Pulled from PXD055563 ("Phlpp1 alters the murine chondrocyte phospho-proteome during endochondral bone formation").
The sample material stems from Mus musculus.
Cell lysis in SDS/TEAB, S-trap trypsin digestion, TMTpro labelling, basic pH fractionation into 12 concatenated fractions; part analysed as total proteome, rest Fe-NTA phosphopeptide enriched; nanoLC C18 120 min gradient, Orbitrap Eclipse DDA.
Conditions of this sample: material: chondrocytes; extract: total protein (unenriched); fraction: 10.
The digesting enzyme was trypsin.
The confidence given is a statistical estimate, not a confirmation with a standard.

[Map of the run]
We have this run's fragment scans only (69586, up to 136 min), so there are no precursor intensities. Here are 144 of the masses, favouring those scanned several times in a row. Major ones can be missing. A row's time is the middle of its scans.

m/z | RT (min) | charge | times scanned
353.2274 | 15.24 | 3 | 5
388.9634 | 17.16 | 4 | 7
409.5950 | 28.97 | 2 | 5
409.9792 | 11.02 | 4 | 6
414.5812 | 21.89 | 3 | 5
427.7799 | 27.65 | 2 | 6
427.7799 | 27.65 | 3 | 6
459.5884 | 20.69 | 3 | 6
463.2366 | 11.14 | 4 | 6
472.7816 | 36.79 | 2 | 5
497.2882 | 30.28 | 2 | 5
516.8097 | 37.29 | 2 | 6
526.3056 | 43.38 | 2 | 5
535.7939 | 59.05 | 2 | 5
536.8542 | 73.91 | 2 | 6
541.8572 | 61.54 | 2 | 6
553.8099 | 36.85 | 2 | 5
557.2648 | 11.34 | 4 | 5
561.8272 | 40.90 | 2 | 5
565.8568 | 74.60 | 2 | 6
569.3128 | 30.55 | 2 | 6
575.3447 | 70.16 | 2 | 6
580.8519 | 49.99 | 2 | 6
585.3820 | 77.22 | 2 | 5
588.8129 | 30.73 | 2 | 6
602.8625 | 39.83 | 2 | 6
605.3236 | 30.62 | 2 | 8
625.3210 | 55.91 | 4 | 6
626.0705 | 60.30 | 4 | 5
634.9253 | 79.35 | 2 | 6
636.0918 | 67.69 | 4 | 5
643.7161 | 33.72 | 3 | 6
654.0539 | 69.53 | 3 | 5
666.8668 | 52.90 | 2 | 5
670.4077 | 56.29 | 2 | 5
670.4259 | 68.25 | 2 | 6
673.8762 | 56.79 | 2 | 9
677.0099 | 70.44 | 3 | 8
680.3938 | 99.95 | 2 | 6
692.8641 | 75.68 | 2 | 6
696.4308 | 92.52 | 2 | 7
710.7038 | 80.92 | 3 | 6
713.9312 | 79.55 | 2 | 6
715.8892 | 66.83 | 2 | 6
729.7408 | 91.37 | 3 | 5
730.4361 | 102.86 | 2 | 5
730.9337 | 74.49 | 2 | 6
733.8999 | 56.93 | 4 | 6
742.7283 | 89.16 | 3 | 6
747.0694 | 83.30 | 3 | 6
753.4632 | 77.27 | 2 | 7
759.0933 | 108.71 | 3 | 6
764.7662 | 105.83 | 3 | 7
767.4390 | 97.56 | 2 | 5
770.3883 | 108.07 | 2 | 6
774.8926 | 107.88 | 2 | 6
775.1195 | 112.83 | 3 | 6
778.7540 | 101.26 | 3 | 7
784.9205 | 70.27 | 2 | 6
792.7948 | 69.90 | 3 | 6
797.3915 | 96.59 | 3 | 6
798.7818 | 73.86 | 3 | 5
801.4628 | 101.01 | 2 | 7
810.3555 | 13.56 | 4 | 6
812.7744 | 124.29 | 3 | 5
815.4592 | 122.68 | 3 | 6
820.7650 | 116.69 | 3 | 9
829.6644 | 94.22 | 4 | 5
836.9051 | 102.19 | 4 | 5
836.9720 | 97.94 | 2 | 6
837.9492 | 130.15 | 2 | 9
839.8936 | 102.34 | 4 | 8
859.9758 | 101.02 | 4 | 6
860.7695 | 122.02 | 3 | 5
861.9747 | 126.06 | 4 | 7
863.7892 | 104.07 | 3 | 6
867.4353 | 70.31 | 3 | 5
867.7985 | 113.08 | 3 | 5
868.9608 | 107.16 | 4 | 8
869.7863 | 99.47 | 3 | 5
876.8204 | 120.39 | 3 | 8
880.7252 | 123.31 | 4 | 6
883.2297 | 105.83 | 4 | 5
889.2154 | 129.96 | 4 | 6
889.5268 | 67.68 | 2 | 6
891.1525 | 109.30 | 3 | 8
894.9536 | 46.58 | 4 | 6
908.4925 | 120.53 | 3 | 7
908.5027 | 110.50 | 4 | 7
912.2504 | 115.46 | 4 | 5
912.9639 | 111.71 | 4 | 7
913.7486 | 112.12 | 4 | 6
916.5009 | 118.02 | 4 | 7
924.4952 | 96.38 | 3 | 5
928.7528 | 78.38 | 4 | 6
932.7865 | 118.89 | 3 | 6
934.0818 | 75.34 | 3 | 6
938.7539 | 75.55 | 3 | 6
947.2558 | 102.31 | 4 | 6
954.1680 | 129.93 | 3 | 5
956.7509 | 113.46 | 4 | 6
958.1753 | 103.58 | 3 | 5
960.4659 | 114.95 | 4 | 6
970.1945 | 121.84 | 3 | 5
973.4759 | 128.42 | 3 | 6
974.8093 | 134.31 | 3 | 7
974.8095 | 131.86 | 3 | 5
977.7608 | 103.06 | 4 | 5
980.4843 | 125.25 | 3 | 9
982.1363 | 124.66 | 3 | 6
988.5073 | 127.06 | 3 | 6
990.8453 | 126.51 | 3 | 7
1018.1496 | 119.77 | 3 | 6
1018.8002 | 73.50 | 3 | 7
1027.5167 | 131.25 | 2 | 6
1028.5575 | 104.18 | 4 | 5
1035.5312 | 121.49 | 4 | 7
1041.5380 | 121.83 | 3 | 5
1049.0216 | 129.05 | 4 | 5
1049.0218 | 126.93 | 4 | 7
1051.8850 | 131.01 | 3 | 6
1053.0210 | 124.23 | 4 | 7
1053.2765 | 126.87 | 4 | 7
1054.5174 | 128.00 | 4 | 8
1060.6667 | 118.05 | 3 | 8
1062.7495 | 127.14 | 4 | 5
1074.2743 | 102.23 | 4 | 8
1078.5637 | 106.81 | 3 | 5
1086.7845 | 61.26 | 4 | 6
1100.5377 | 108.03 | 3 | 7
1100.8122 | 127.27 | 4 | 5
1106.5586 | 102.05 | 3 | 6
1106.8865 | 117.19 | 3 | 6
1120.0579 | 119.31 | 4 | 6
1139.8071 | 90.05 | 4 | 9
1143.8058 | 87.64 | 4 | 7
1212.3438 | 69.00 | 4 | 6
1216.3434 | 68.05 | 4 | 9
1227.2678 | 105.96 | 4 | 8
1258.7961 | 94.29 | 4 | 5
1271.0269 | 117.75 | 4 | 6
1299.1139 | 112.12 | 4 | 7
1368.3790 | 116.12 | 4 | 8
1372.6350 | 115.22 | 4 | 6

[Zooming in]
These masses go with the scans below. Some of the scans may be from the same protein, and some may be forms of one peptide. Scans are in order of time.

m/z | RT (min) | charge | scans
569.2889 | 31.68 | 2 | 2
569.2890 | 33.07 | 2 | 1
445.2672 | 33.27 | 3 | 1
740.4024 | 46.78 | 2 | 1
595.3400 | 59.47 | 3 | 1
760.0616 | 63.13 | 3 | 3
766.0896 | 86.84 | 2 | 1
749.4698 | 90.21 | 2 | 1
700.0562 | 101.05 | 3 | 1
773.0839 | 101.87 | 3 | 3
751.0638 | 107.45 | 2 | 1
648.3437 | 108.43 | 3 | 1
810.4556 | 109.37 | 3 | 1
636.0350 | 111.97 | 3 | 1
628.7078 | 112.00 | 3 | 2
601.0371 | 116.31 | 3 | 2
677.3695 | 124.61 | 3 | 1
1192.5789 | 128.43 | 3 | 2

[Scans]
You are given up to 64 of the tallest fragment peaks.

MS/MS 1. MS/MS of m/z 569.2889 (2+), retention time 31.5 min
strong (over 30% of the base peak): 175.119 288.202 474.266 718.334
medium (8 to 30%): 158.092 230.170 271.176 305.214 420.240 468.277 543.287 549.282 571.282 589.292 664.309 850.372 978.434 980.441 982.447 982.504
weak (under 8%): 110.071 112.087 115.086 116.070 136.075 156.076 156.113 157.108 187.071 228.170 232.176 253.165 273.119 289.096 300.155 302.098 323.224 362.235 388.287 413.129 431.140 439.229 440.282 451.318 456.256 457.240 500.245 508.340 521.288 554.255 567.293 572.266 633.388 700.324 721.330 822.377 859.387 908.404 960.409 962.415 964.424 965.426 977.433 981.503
Fragment ions:
175.119: y1 +R
288.202: y2 +L
474.266: y4 +GE
589.292: y5 +N[Deamidated]
718.334: y6 +E
420.240: b1 +[TMTpro]-D
549.282: b2 +E
664.309: b3 +N[Deamidated]
721.330: b4 +G
850.372: b5 +E
157.108: y1-H2O
158.092: y1-NH3
271.176: y2-NH3
456.256: y4-H2O
457.240: y4-NH3
571.282: y5-H2O
572.266: y5-NH3
700.324: y6-H2O
521.288: a2
822.377: a5
187.071: int. GE
300.155: int. GEL
302.098: int. EN[Deamidated]G
431.140: int. EN[Deamidated]GE
112.087: immonium R-NH3
305.214: whole tag
First choice: [TMTpro]-DEN[Deamidated]GELR (very high, 99%)
Source protein: Protein phosphatase 1G (Ppm1g, Q61074)

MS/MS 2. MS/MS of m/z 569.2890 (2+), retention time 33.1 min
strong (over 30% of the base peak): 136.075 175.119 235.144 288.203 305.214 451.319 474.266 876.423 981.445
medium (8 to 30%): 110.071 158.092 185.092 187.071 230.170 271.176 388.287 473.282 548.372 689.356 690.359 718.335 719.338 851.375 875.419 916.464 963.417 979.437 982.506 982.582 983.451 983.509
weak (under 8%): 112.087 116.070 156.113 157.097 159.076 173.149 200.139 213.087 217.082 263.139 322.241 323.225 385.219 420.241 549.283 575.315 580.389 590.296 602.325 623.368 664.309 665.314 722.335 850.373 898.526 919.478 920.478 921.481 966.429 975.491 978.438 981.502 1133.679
The same precursor as scan 1, but 2 min later. The peaks in common include that scan's b1, b2, b3, b5, y1, y2, y4 and y6.
Fragment ions:
175.119: y1 +R
288.203: y2 +L
474.266: y4 +GE
718.335: y6 +EN[Deamidated]
420.241: b1 +[TMTpro]-D
549.283: b2 +E
664.309: b3 +N[Deamidated]
850.373: b5 +GE
158.092: y1-NH3
271.176: y2-NH3
112.087: immonium R-NH3
305.214: whole tag
First choice: [TMTpro]-DEN[Deamidated]GELR (very high, 98%)
Source protein: Protein phosphatase 1G (Ppm1g, Q61074)

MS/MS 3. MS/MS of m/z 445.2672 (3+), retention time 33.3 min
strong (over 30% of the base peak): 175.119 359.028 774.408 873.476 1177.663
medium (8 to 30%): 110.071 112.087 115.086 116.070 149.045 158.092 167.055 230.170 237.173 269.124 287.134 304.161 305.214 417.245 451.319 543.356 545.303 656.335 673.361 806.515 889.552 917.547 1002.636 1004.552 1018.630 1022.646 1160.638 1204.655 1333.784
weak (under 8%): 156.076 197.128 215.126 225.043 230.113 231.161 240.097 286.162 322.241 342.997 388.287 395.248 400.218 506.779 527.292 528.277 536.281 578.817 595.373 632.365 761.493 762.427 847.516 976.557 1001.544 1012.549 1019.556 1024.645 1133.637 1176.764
Fragment ions:
175.119: y1 +R
304.161: y2 +E
417.245: y3 +L
545.303: y4 +Q
673.361: y5 +Q
774.408: y6 +T
873.476: y7 +V
231.161: b1^2 +[TMTpro]-R
395.248: b4^2 +VTQ
917.547: b5 +Q
158.092: y1-NH3
287.134: y2-NH3
400.218: y3-NH3
527.292: y4-H2O
528.277: y4-NH3
656.335: y5-NH3
543.356: b2-NH3
889.552: a5
1333.784: prec
112.087: immonium R-NH3
305.214: whole tag
First choice: [TMTpro]-RVTQQLER (very high, 99%)
Source protein: Charged multivesicular body protein 6 (Chmp6, P0C0A3)

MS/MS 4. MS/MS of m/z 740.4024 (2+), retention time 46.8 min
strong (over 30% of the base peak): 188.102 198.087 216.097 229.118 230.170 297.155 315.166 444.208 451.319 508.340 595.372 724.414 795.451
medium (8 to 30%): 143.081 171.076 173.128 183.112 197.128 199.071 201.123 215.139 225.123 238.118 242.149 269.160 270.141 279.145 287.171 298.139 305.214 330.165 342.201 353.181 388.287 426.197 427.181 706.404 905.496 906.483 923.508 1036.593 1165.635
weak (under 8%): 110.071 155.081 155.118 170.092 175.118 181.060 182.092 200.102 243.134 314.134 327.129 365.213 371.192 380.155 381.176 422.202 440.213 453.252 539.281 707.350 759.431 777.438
Fragment ions:
451.319: y1 +K[TMTpro]
508.340: y2 +G
595.372: y3 +S
724.414: y4 +E
795.451: y5 +A
923.508: y6 +Q
1036.593: y7 +L
1165.635: y8 +E
216.097: b2 +NT
315.166: b3 +V
444.208: b4 +E
706.404: y4-H2O
777.438: y5-H2O
905.496: y6-H2O
906.483: y6-NH3
453.252: y6-H2O^2
198.087: b2-H2O
199.071: b2-NH3
297.155: b3-H2O
298.139: b3-NH3
426.197: b4-H2O
427.181: b4-NH3
539.281: b5-H2O
188.102: a2
287.171: a3
173.128: int. TV-CO
183.112: int. TV-H2O
200.102: int. QA
201.123: int. TV
215.139: int. EL-CO
225.123: int. EL-H2O
229.118: int. VE
242.149: int. LQ
243.134: int. EL
330.165: int. TVE
342.201: int. VEL
353.181: int. ELQ-H2O
371.192: int. ELQ
305.214: whole tag
First choice: NTVELQAESGK[TMTpro] (very high, 99%)
Source protein: Protein phosphatase 1G (Ppm1g, Q61074)

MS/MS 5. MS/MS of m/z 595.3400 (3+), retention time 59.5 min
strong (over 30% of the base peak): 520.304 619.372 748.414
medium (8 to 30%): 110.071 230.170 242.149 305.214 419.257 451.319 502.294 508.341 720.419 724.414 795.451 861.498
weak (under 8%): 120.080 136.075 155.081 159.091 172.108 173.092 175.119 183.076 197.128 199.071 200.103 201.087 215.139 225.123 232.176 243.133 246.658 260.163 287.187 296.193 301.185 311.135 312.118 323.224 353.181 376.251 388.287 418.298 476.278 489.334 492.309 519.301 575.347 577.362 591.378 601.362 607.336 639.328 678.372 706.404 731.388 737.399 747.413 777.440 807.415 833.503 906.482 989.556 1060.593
Compared with scan 4, the neutral mass is about 304.21 Da heavier. The peaks in common include that scan's y1, y2, y4 and y5. Shifted by that mass: scan 4's b2 to 520.304, b3 to 619.372, b4 to 748.414.
Fragment ions:
451.319: y1 +K[TMTpro]
508.341: y2 +G
724.414: y4 +ES
795.451: y5 +A
419.257: b1 +[TMTpro]-N
520.304: b2 +T
619.372: b3 +V
748.414: b4 +E
861.498: b5 +L
989.556: b6 +Q
1060.593: b7 +A
577.362: y3-H2O
706.404: y4-H2O
777.440: y5-H2O
906.482: y6-NH3
502.294: b2-H2O
601.362: b3-H2O
731.388: b4-NH3
492.309: a2
591.378: a3
720.419: a4
833.503: a5
172.108: int. QA-CO
173.092: int. AE-CO
183.076: int. AE-H2O
200.103: int. QA
201.087: int. AE
215.139: int. EL-CO
225.123: int. EL-H2O
242.149: int. LQ
243.133: int. EL
305.214: whole tag
First choice: [TMTpro]-NTVELQAESGK[TMTpro] (very high, 99%)
Source protein: Protein phosphatase 1G (Ppm1g, Q61074)

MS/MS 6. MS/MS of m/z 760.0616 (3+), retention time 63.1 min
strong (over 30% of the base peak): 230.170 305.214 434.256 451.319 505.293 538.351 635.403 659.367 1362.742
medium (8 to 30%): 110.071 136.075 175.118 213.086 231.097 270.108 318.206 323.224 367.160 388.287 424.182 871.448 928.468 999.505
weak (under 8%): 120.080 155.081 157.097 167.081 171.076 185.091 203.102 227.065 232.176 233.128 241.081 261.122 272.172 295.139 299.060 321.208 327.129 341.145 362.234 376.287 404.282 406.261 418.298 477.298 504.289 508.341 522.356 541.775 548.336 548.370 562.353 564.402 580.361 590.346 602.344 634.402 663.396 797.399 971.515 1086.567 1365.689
Fragment ions:
451.319: y1 +K[TMTpro]
538.351: y2 +S
635.403: y3 +P
318.206: y3^2
434.256: b1 +[TMTpro]-E
505.293: b2 +A
602.344: b3 +P
659.367: b4 +G
871.448: b6 +PN[Deamidated]
928.468: b7 +G
999.505: b8 +A
406.261: a1
477.298: a2
971.515: a8
155.081: int. PG
157.097: int. PS-CO
167.081: int. PS-H2O
185.091: int. PS
203.102: int. TE-CO
213.086: int. PN[Deamidated]
231.097: int. TE
270.108: int. GPN[Deamidated]
327.129: int. GPN[Deamidated]G
341.145: int. PN[Deamidated]GA
367.160: int. PGPN[Deamidated]
424.182: int. PGPN[Deamidated]G
305.214: whole tag
First choice: [TMTpro]-EAPGPN[Deamidated]GATEEDGIPSK[TMTpro] (very high, 98%)
Source protein: Choline-phosphate cytidylyltransferase A (Pcyt1a, P49586)

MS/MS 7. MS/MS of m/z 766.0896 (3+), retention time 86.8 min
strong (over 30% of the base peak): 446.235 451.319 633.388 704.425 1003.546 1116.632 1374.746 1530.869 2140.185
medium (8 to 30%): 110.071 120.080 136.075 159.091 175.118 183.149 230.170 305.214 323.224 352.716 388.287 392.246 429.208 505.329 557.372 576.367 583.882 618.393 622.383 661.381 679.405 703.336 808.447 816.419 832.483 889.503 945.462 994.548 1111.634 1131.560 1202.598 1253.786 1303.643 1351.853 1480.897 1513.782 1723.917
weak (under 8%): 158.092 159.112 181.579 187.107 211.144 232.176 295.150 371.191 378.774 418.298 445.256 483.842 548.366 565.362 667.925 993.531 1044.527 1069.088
Fragment ions:
451.319: y1 +K[TMTpro]
565.362: y2 +N
622.383: y3 +G
679.405: y4 +G
808.447: y5 +E
994.548: y7 +SV
392.246: b1 +[TMTpro]-S
505.329: b2 +L
576.367: b3 +A
633.388: b4 +G
704.425: b5 +A
832.483: b6 +Q
889.503: b7 +G
1003.546: b8 +N
1116.632: b9 +L
445.256: y6-H2O^2
159.091: immonium W
305.214: whole tag
First choice: [TMTpro]-SLAGAQGNLWSVEGGNK[TMTpro] (very high, 99%)
Source protein: Prenylcysteine oxidase 1-like (Pcyox1l, Q8C7K6)

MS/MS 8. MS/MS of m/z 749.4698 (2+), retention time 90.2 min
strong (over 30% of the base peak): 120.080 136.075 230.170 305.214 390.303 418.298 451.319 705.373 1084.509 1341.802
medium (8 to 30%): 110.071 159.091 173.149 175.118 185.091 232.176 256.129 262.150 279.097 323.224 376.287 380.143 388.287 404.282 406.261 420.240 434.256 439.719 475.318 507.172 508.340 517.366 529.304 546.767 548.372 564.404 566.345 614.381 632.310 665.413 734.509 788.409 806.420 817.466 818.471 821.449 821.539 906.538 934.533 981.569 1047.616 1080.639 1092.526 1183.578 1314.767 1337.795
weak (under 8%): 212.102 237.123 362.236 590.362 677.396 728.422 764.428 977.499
Fragment ions:
451.319: y1 +K[TMTpro]
564.404: y2 +L
734.509: y4 +GL
821.539: y5 +S
981.569: y6 +C[Carbamidomethyl]
1080.639: y7 +V
418.298: b1 +[TMTpro]-L
517.366: b2 +V
677.396: b3 +C[Carbamidomethyl]
764.428: b4 +S
821.449: b5 +G
934.533: b6 +L
1047.616: b7 +L
390.303: a1
906.538: a6
305.214: whole tag
First choice: [TMTpro]-LVC[Carbamidomethyl]SGLLK[TMTpro] (very high, 99%)
Source protein: Prenylcysteine oxidase 1-like (Pcyox1l, Q8C7K6)

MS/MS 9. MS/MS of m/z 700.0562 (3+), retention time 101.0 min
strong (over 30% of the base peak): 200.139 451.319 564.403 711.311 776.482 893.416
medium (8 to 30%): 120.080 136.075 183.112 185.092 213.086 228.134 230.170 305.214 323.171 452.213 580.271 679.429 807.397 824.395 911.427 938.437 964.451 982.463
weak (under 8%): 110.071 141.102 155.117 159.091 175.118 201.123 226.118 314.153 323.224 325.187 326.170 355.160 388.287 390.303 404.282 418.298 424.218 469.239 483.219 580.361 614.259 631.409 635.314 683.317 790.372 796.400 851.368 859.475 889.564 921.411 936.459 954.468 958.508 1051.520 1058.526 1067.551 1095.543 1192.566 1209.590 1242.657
Fragment ions:
451.319: y1 +K[TMTpro]
564.403: y2 +I
679.429: y3 +D
776.482: y4 +P
889.564: y5 +L
228.134: b2 +NL
325.187: b3 +P
807.397: b7
938.437: b8 +M
1051.520: b9 +I
1209.590: b11 +SA
790.372: b7-NH3
921.411: b8-NH3
1192.566: b11-NH3
200.139: a2
183.112: int. IS-H2O
185.092: int. PD-CO
201.123: int. IS
213.086: int. PD
226.118: int. PQ
323.171: int. PPQ
326.170: int. LPD
355.160: int. PQE
452.213: int. PPQE
483.219: int. PQEQ
580.271: int. PPQEQ
614.259: int. PQEQM
711.311: int. PPQEQM
305.214: whole tag
First choice: NLPPQEQMISALPDIK[TMTpro] (very high, 99%)
Source protein: Protein phosphatase 1G (Ppm1g, Q61074)

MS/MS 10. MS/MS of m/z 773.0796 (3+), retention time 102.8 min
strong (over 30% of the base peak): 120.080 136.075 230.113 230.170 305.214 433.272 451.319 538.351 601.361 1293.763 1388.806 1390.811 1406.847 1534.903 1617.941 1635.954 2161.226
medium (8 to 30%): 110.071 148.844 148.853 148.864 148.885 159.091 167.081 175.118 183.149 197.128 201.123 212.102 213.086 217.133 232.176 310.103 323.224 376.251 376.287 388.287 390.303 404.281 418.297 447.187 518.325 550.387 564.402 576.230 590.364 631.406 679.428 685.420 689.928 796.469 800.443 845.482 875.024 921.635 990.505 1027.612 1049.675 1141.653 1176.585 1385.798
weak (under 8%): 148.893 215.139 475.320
Fragment ions:
451.319: y1 +K[TMTpro]
538.351: y2 +S
685.420: y3 +F
800.443: y4 +D
433.272: b1 +[TMTpro]-Q
601.361: b3 +PA
845.482: b5 +PF
1176.585: b8 +SDE
447.187: int. PFSD
576.230: int. PFSDE
120.080: immonium F
305.214: whole tag
First choice: [TMTpro]-QPAPFSDEIEVDFSK[TMTpro] (very high, 99%)
Source protein: Choline-phosphate cytidylyltransferase A (Pcyt1a, P49586)

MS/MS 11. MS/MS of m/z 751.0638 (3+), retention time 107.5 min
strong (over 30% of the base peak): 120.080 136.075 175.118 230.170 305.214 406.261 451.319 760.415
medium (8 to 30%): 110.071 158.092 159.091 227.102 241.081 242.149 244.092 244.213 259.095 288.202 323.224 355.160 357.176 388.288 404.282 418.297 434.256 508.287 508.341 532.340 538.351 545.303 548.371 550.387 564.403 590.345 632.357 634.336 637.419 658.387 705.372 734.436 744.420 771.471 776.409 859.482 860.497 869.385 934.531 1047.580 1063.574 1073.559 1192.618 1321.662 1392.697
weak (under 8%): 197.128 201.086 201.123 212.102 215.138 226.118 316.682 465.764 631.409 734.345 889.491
Fragment ions:
175.118: y1 +R
288.202: y2 +L
545.303: y4 +QE
658.387: y5 +L
771.471: y6 +L
934.531: y7 +Y
1063.574: y8 +E
1192.618: y9 +E
1321.662: y10 +E
1392.697: y11 +A
406.261: b1 +[TMTpro]-T
632.357: b3 +PE
760.415: b4 +Q
859.482: b5 +V
158.092: y1-NH3
355.160: int. PEQ
357.176: int. EQV
136.075: immonium Y
305.214: whole tag
First choice: [TMTpro]-TPEQVAEEEYLLQELR (very high, 99%)
Source protein: DNA methyltransferase 1-associated protein 1 (Dmap1, Q9JI44)

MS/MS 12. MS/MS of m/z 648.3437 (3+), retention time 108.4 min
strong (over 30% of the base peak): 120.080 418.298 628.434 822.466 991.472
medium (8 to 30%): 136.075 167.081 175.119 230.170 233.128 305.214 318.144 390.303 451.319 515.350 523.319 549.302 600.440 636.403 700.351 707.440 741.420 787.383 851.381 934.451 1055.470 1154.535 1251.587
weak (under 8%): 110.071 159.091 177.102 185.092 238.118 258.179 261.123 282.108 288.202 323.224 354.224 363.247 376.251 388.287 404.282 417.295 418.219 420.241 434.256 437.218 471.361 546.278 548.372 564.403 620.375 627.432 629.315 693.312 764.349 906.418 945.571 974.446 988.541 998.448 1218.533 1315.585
Fragment ions:
175.119: y1 +R
418.219: y3 +GW
546.278: y4 +Q
693.312: y5 +M[Oxidation]
764.349: y6 +A
851.381: y7 +S
998.448: y8 +F
1055.470: y9 +G
1218.533: y10 +Y
1315.585: y11 +P
418.298: b1 +[TMTpro]-L
515.350: b2 +P
628.434: b3 +L
945.571: b6 +PYG
629.315: y5-CH4SO
700.351: y6-CH4SO
787.383: y7-CH4SO
934.451: y8-CH4SO
991.472: y9-CH4SO
1154.535: y10-CH4SO
1251.587: y11-CH4SO
390.303: a1
600.440: a3
233.128: int. PY-CO
261.123: int. PY
318.144: int. PYG
120.080: immonium F
136.075: immonium Y
159.091: immonium W
305.214: whole tag
First choice: [TMTpro]-LPLPYGFSAM[Oxidation]QGWR (very high, 99%)
Source protein: Protein phosphatase 1G (Ppm1g, Q61074)

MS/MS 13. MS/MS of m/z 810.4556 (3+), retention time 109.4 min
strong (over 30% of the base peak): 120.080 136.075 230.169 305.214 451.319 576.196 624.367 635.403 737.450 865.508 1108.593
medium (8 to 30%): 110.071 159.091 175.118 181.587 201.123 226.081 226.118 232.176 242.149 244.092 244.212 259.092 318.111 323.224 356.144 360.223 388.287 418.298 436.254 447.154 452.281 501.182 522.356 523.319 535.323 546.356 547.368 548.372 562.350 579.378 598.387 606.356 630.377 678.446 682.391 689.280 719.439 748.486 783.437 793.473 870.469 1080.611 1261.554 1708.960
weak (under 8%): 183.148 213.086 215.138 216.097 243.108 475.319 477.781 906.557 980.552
Fragment ions:
451.319: y1 +K[TMTpro]
579.378: y2 +Q
678.446: y3 +V
793.473: y4 +D
906.557: y5 +L
1080.611: y7 +SS
452.281: b1 +[TMTpro]-F
523.319: b2 +A
624.367: b3 +T
737.450: b4 +L
865.508: b5 +Q
1108.593: b7 +NE
562.350: y2-NH3
606.356: b3-H2O
719.439: b4-H2O
201.123: int. SL
215.138: int. TL
216.097: int. QS
226.081: int. NE-H2O
242.149: int. LQ
243.108: int. QN
244.092: int. NE
120.080: immonium F
305.214: whole tag
First choice: [TMTpro]-FATLQNELQSSLDVQK[TMTpro] (very high, 99%)
Source protein: Solute carrier family 53 member 1 (Xpr1, Q9Z0U0)

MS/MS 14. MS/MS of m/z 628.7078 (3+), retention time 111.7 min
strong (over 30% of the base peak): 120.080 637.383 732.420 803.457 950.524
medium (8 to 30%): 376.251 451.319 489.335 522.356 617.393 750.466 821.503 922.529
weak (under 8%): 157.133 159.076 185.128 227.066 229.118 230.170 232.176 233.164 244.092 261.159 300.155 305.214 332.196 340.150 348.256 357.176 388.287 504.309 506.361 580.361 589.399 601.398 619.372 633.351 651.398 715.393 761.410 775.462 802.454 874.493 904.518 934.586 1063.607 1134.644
Fragment ions:
451.319: y1 +K[TMTpro]
522.356: y2 +A
637.383: y3 +D
750.466: y4 +I
821.503: y5 +A
934.586: y6 +L
376.251: b1 +[TMTpro]-A
489.335: b2 +L
617.393: b3 +Q
732.420: b4 +D
803.457: b5 +A
950.524: b6 +F
1063.607: b7 +L
1134.644: b8 +A
619.372: y3-H2O
715.393: b4-NH3
348.256: a1
589.399: a3
775.462: a5
922.529: a6
157.133: int. LA-CO
185.128: int. LA
229.118: int. ID
233.164: int. FL-CO
244.092: int. QD
261.159: int. FL
300.155: int. AID
332.196: int. AFL
357.176: int. LQD
120.080: immonium F
305.214: whole tag
First choice: [TMTpro]-ALQDAFLAIDAK[TMTpro] (very high, 99%)
Source protein: Protein phosphatase 1G (Ppm1g, Q61074)

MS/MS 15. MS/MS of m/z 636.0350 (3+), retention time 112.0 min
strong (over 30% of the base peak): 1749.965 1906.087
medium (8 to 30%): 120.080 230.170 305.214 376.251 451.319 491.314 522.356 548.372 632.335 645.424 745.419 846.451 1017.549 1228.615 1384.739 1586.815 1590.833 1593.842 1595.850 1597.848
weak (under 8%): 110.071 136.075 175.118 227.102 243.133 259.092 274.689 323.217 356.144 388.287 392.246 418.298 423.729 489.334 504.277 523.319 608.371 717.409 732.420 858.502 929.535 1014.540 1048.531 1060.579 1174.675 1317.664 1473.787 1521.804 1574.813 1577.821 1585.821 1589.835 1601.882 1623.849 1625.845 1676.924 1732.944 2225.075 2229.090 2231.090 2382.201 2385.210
Fragment ions:
451.319: y1 +K[TMTpro]
522.356: y2 +A
1174.675: y8
376.251: b1 +[TMTpro]-A
489.334: b2 +L
732.420: b4 +QD
1384.739: b10
1906.087: prec
120.080: immonium F
305.214: whole tag
First choice: [TMTpro]-ALQDAFLAIDAK[TMTpro] with a sodium ion in place of a proton (+21.982 Da) (unlocalised) (low, 40%)
Source protein: Protein phosphatase 1G (Ppm1g, Q61074), if the peptide is right

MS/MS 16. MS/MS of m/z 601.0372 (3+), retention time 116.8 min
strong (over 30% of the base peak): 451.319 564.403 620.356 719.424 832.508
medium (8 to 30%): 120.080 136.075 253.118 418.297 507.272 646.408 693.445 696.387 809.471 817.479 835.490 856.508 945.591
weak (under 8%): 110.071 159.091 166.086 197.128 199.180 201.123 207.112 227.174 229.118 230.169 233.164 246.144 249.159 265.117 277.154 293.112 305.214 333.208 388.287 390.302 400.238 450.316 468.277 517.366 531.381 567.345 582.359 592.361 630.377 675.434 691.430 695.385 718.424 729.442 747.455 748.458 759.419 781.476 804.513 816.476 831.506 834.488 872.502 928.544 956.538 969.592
Fragment ions:
451.319: y1 +K[TMTpro]
564.403: y2 +L
693.445: y3 +E
856.508: y4 +Y
969.592: y5 +L
507.272: b2 +[TMTpro]-SD
620.356: b3 +L
719.424: b4 +V
832.508: b5 +L
945.591: b6 +L
675.434: y3-H2O
592.361: a3
691.430: a4
804.513: a5
199.180: int. LL-CO
201.123: int. DL-CO
227.174: int. LL
229.118: int. DL
249.159: int. LY-CO
265.117: int. YE-CO
277.154: int. LY
293.112: int. YE
136.075: immonium Y
305.214: whole tag
First choice: [TMTpro]-SDLVLLYELK[TMTpro] (very high, 99%)
Source protein: DNA methyltransferase 1-associated protein 1 (Dmap1, Q9JI44)

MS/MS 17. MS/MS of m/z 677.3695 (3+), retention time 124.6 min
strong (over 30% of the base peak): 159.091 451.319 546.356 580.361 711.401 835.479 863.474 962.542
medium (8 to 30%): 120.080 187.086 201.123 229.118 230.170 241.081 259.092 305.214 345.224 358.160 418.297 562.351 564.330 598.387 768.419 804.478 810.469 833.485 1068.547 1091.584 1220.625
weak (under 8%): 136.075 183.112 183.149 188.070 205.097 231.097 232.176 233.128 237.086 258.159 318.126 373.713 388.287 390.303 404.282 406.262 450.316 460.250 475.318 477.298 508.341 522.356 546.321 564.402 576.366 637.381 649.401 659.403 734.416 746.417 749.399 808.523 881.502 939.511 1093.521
Fragment ions:
451.319: y1 +K[TMTpro]
580.361: y2 +E
711.401: y3 +M
810.469: y4 +V
939.511: y5 +E
1068.547: y6 +E
418.297: b1 +[TMTpro]-L
546.356: b2 +Q
863.474: b4 +MW
962.542: b5 +V
1091.584: b6 +E
1220.625: b7 +E
562.351: y2-H2O
390.303: a1
649.401: a3
835.479: a4
201.123: int. VE-CO
229.118: int. VE
231.097: int. EE-CO
241.081: int. EE-H2O
259.092: int. EE
318.126: int. MW
358.160: int. VEE
159.091: immonium W
305.214: whole tag
First choice: [TMTpro]-LQMWVEEVMEK[TMTpro] (very high, 99%)
Source protein: Prenylcysteine oxidase 1-like (Pcyox1l, Q8C7K6)

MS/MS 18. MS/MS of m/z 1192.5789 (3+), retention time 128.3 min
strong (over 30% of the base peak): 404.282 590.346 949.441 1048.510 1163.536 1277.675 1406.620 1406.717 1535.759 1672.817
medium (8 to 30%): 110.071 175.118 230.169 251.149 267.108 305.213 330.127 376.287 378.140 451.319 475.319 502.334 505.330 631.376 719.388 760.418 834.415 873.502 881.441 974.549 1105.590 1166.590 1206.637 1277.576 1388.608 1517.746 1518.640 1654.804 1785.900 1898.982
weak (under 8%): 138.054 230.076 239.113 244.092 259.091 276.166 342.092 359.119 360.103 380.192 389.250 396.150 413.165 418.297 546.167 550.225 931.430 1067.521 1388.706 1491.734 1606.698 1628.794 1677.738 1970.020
Fragment ions:
175.118: y1 +R
276.166: y2 +T
389.250: y3 +L
502.334: y4 +L
631.376: y5 +E
760.418: y6 +E
873.502: y7 +I
974.549: y8 +T
1105.590: y9 +M
1206.637: y10 +T
1277.675: y11 +A
1406.717: y12 +E
1535.759: y13 +E
1672.817: y14 +H
1785.900: y15 +L
1898.982: y16 +L
1970.020: y17 +A
404.282: b1 +[TMTpro]-V
475.319: b2 +A
590.346: b3 +D
719.388: b4 +E
834.415: b5 +D
949.441: b6 +D
1048.510: b7 +V
1163.536: b8 +D
1277.576: b9 +N
1406.620: b10 +E
1606.698: b12 +EA
1677.738: b13 +A
1388.706: y12-H2O
1517.746: y13-H2O
1654.804: y14-H2O
931.430: b6-H2O
1388.608: b10-H2O
1518.640: b11-NH3
376.287: a1
230.076: int. DN
239.113: int. HE-CO
244.092: int. NE
251.149: int. LH
259.091: int. EE
267.108: int. HE
330.127: int. DDV
342.092: int. DED-H2O
359.119: int. DNE
360.103: int. DED
378.140: int. HEE-H2O
380.192: int. LHE
396.150: int. HEE
110.071: immonium H
305.213: whole tag
First choice: [TMTpro]-VADEDDVDNEEAALLHEEATMTIEELLTR (very high, 99%)
Source protein: Protein phosphatase 1G (Ppm1g, Q61074)

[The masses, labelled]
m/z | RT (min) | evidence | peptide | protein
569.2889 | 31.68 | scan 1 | [TMTpro]-DEN[Deamidated]GELR | Ppm1g
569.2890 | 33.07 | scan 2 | [TMTpro]-DEN[Deamidated]GELR | Ppm1g
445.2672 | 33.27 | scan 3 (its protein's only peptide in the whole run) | [TMTpro]-RVTQQLER | Chmp6 (rests on one peptide)
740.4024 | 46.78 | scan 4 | NTVELQAESGK[TMTpro] | Ppm1g
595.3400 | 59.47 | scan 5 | [TMTpro]-NTVELQAESGK[TMTpro] | Ppm1g
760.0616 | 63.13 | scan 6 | [TMTpro]-EAPGPN[Deamidated]GATEEDGIPSK[TMTpro] | Pcyt1a
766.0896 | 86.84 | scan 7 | [TMTpro]-SLAGAQGNLWSVEGGNK[TMTpro] | Pcyox1l
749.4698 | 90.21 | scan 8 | [TMTpro]-LVC[Carbamidomethyl]SGLLK[TMTpro] | Pcyox1l
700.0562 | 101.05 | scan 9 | NLPPQEQMISALPDIK[TMTpro] | Ppm1g
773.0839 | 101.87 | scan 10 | [TMTpro]-QPAPFSDEIEVDFSK[TMTpro] | Pcyt1a
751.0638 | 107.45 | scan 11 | [TMTpro]-TPEQVAEEEYLLQELR | Dmap1
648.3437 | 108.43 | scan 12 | [TMTpro]-LPLPYGFSAM[Oxidation]QGWR | Ppm1g
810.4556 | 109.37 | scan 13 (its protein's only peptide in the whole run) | [TMTpro]-FATLQNELQSSLDVQK[TMTpro] | Xpr1 (rests on one peptide)
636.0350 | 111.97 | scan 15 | [TMTpro]-ALQDAFLAIDAK[TMTpro] plus a sodium ion in place of a proton (+21.982 Da), site not determined (only a guess) | Ppm1g, if the peptide is right
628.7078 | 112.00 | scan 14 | [TMTpro]-ALQDAFLAIDAK[TMTpro] | Ppm1g
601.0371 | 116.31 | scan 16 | [TMTpro]-SDLVLLYELK[TMTpro] | Dmap1
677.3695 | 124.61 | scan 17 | [TMTpro]-LQMWVEEVMEK[TMTpro] | Pcyox1l
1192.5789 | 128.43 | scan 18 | [TMTpro]-VADEDDVDNEEAALLHEEATMTIEELLTR | Ppm1g

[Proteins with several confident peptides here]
- Scans 1, 2, 4, 5, 9, 12, 14 and 18: 6 peptides of Protein phosphatase 1G (Ppm1g, Q61074). These scans cover residues 23-36, 93-104, 131-159, 407-422, 461-467 and 506-516 of its 542 residues. Scan 15 may belong here too.
- Scans 6 and 10: 2 peptides of Choline-phosphate cytidylyltransferase A (Pcyt1a, P49586). These scans cover residues 17-33 and 43-57 of its 367 residues.
- Scans 7, 8 and 17: 3 peptides of Prenylcysteine oxidase 1-like (Pcyox1l, Q8C7K6). These scans cover residues 144-154 and 231-255 of its 495 residues.
- Scans 11 and 16: 2 peptides of DNA methyltransferase 1-associated protein 1 (Dmap1, Q9JI44). These scans cover residues 237-252 and 369-378 of its 468 residues.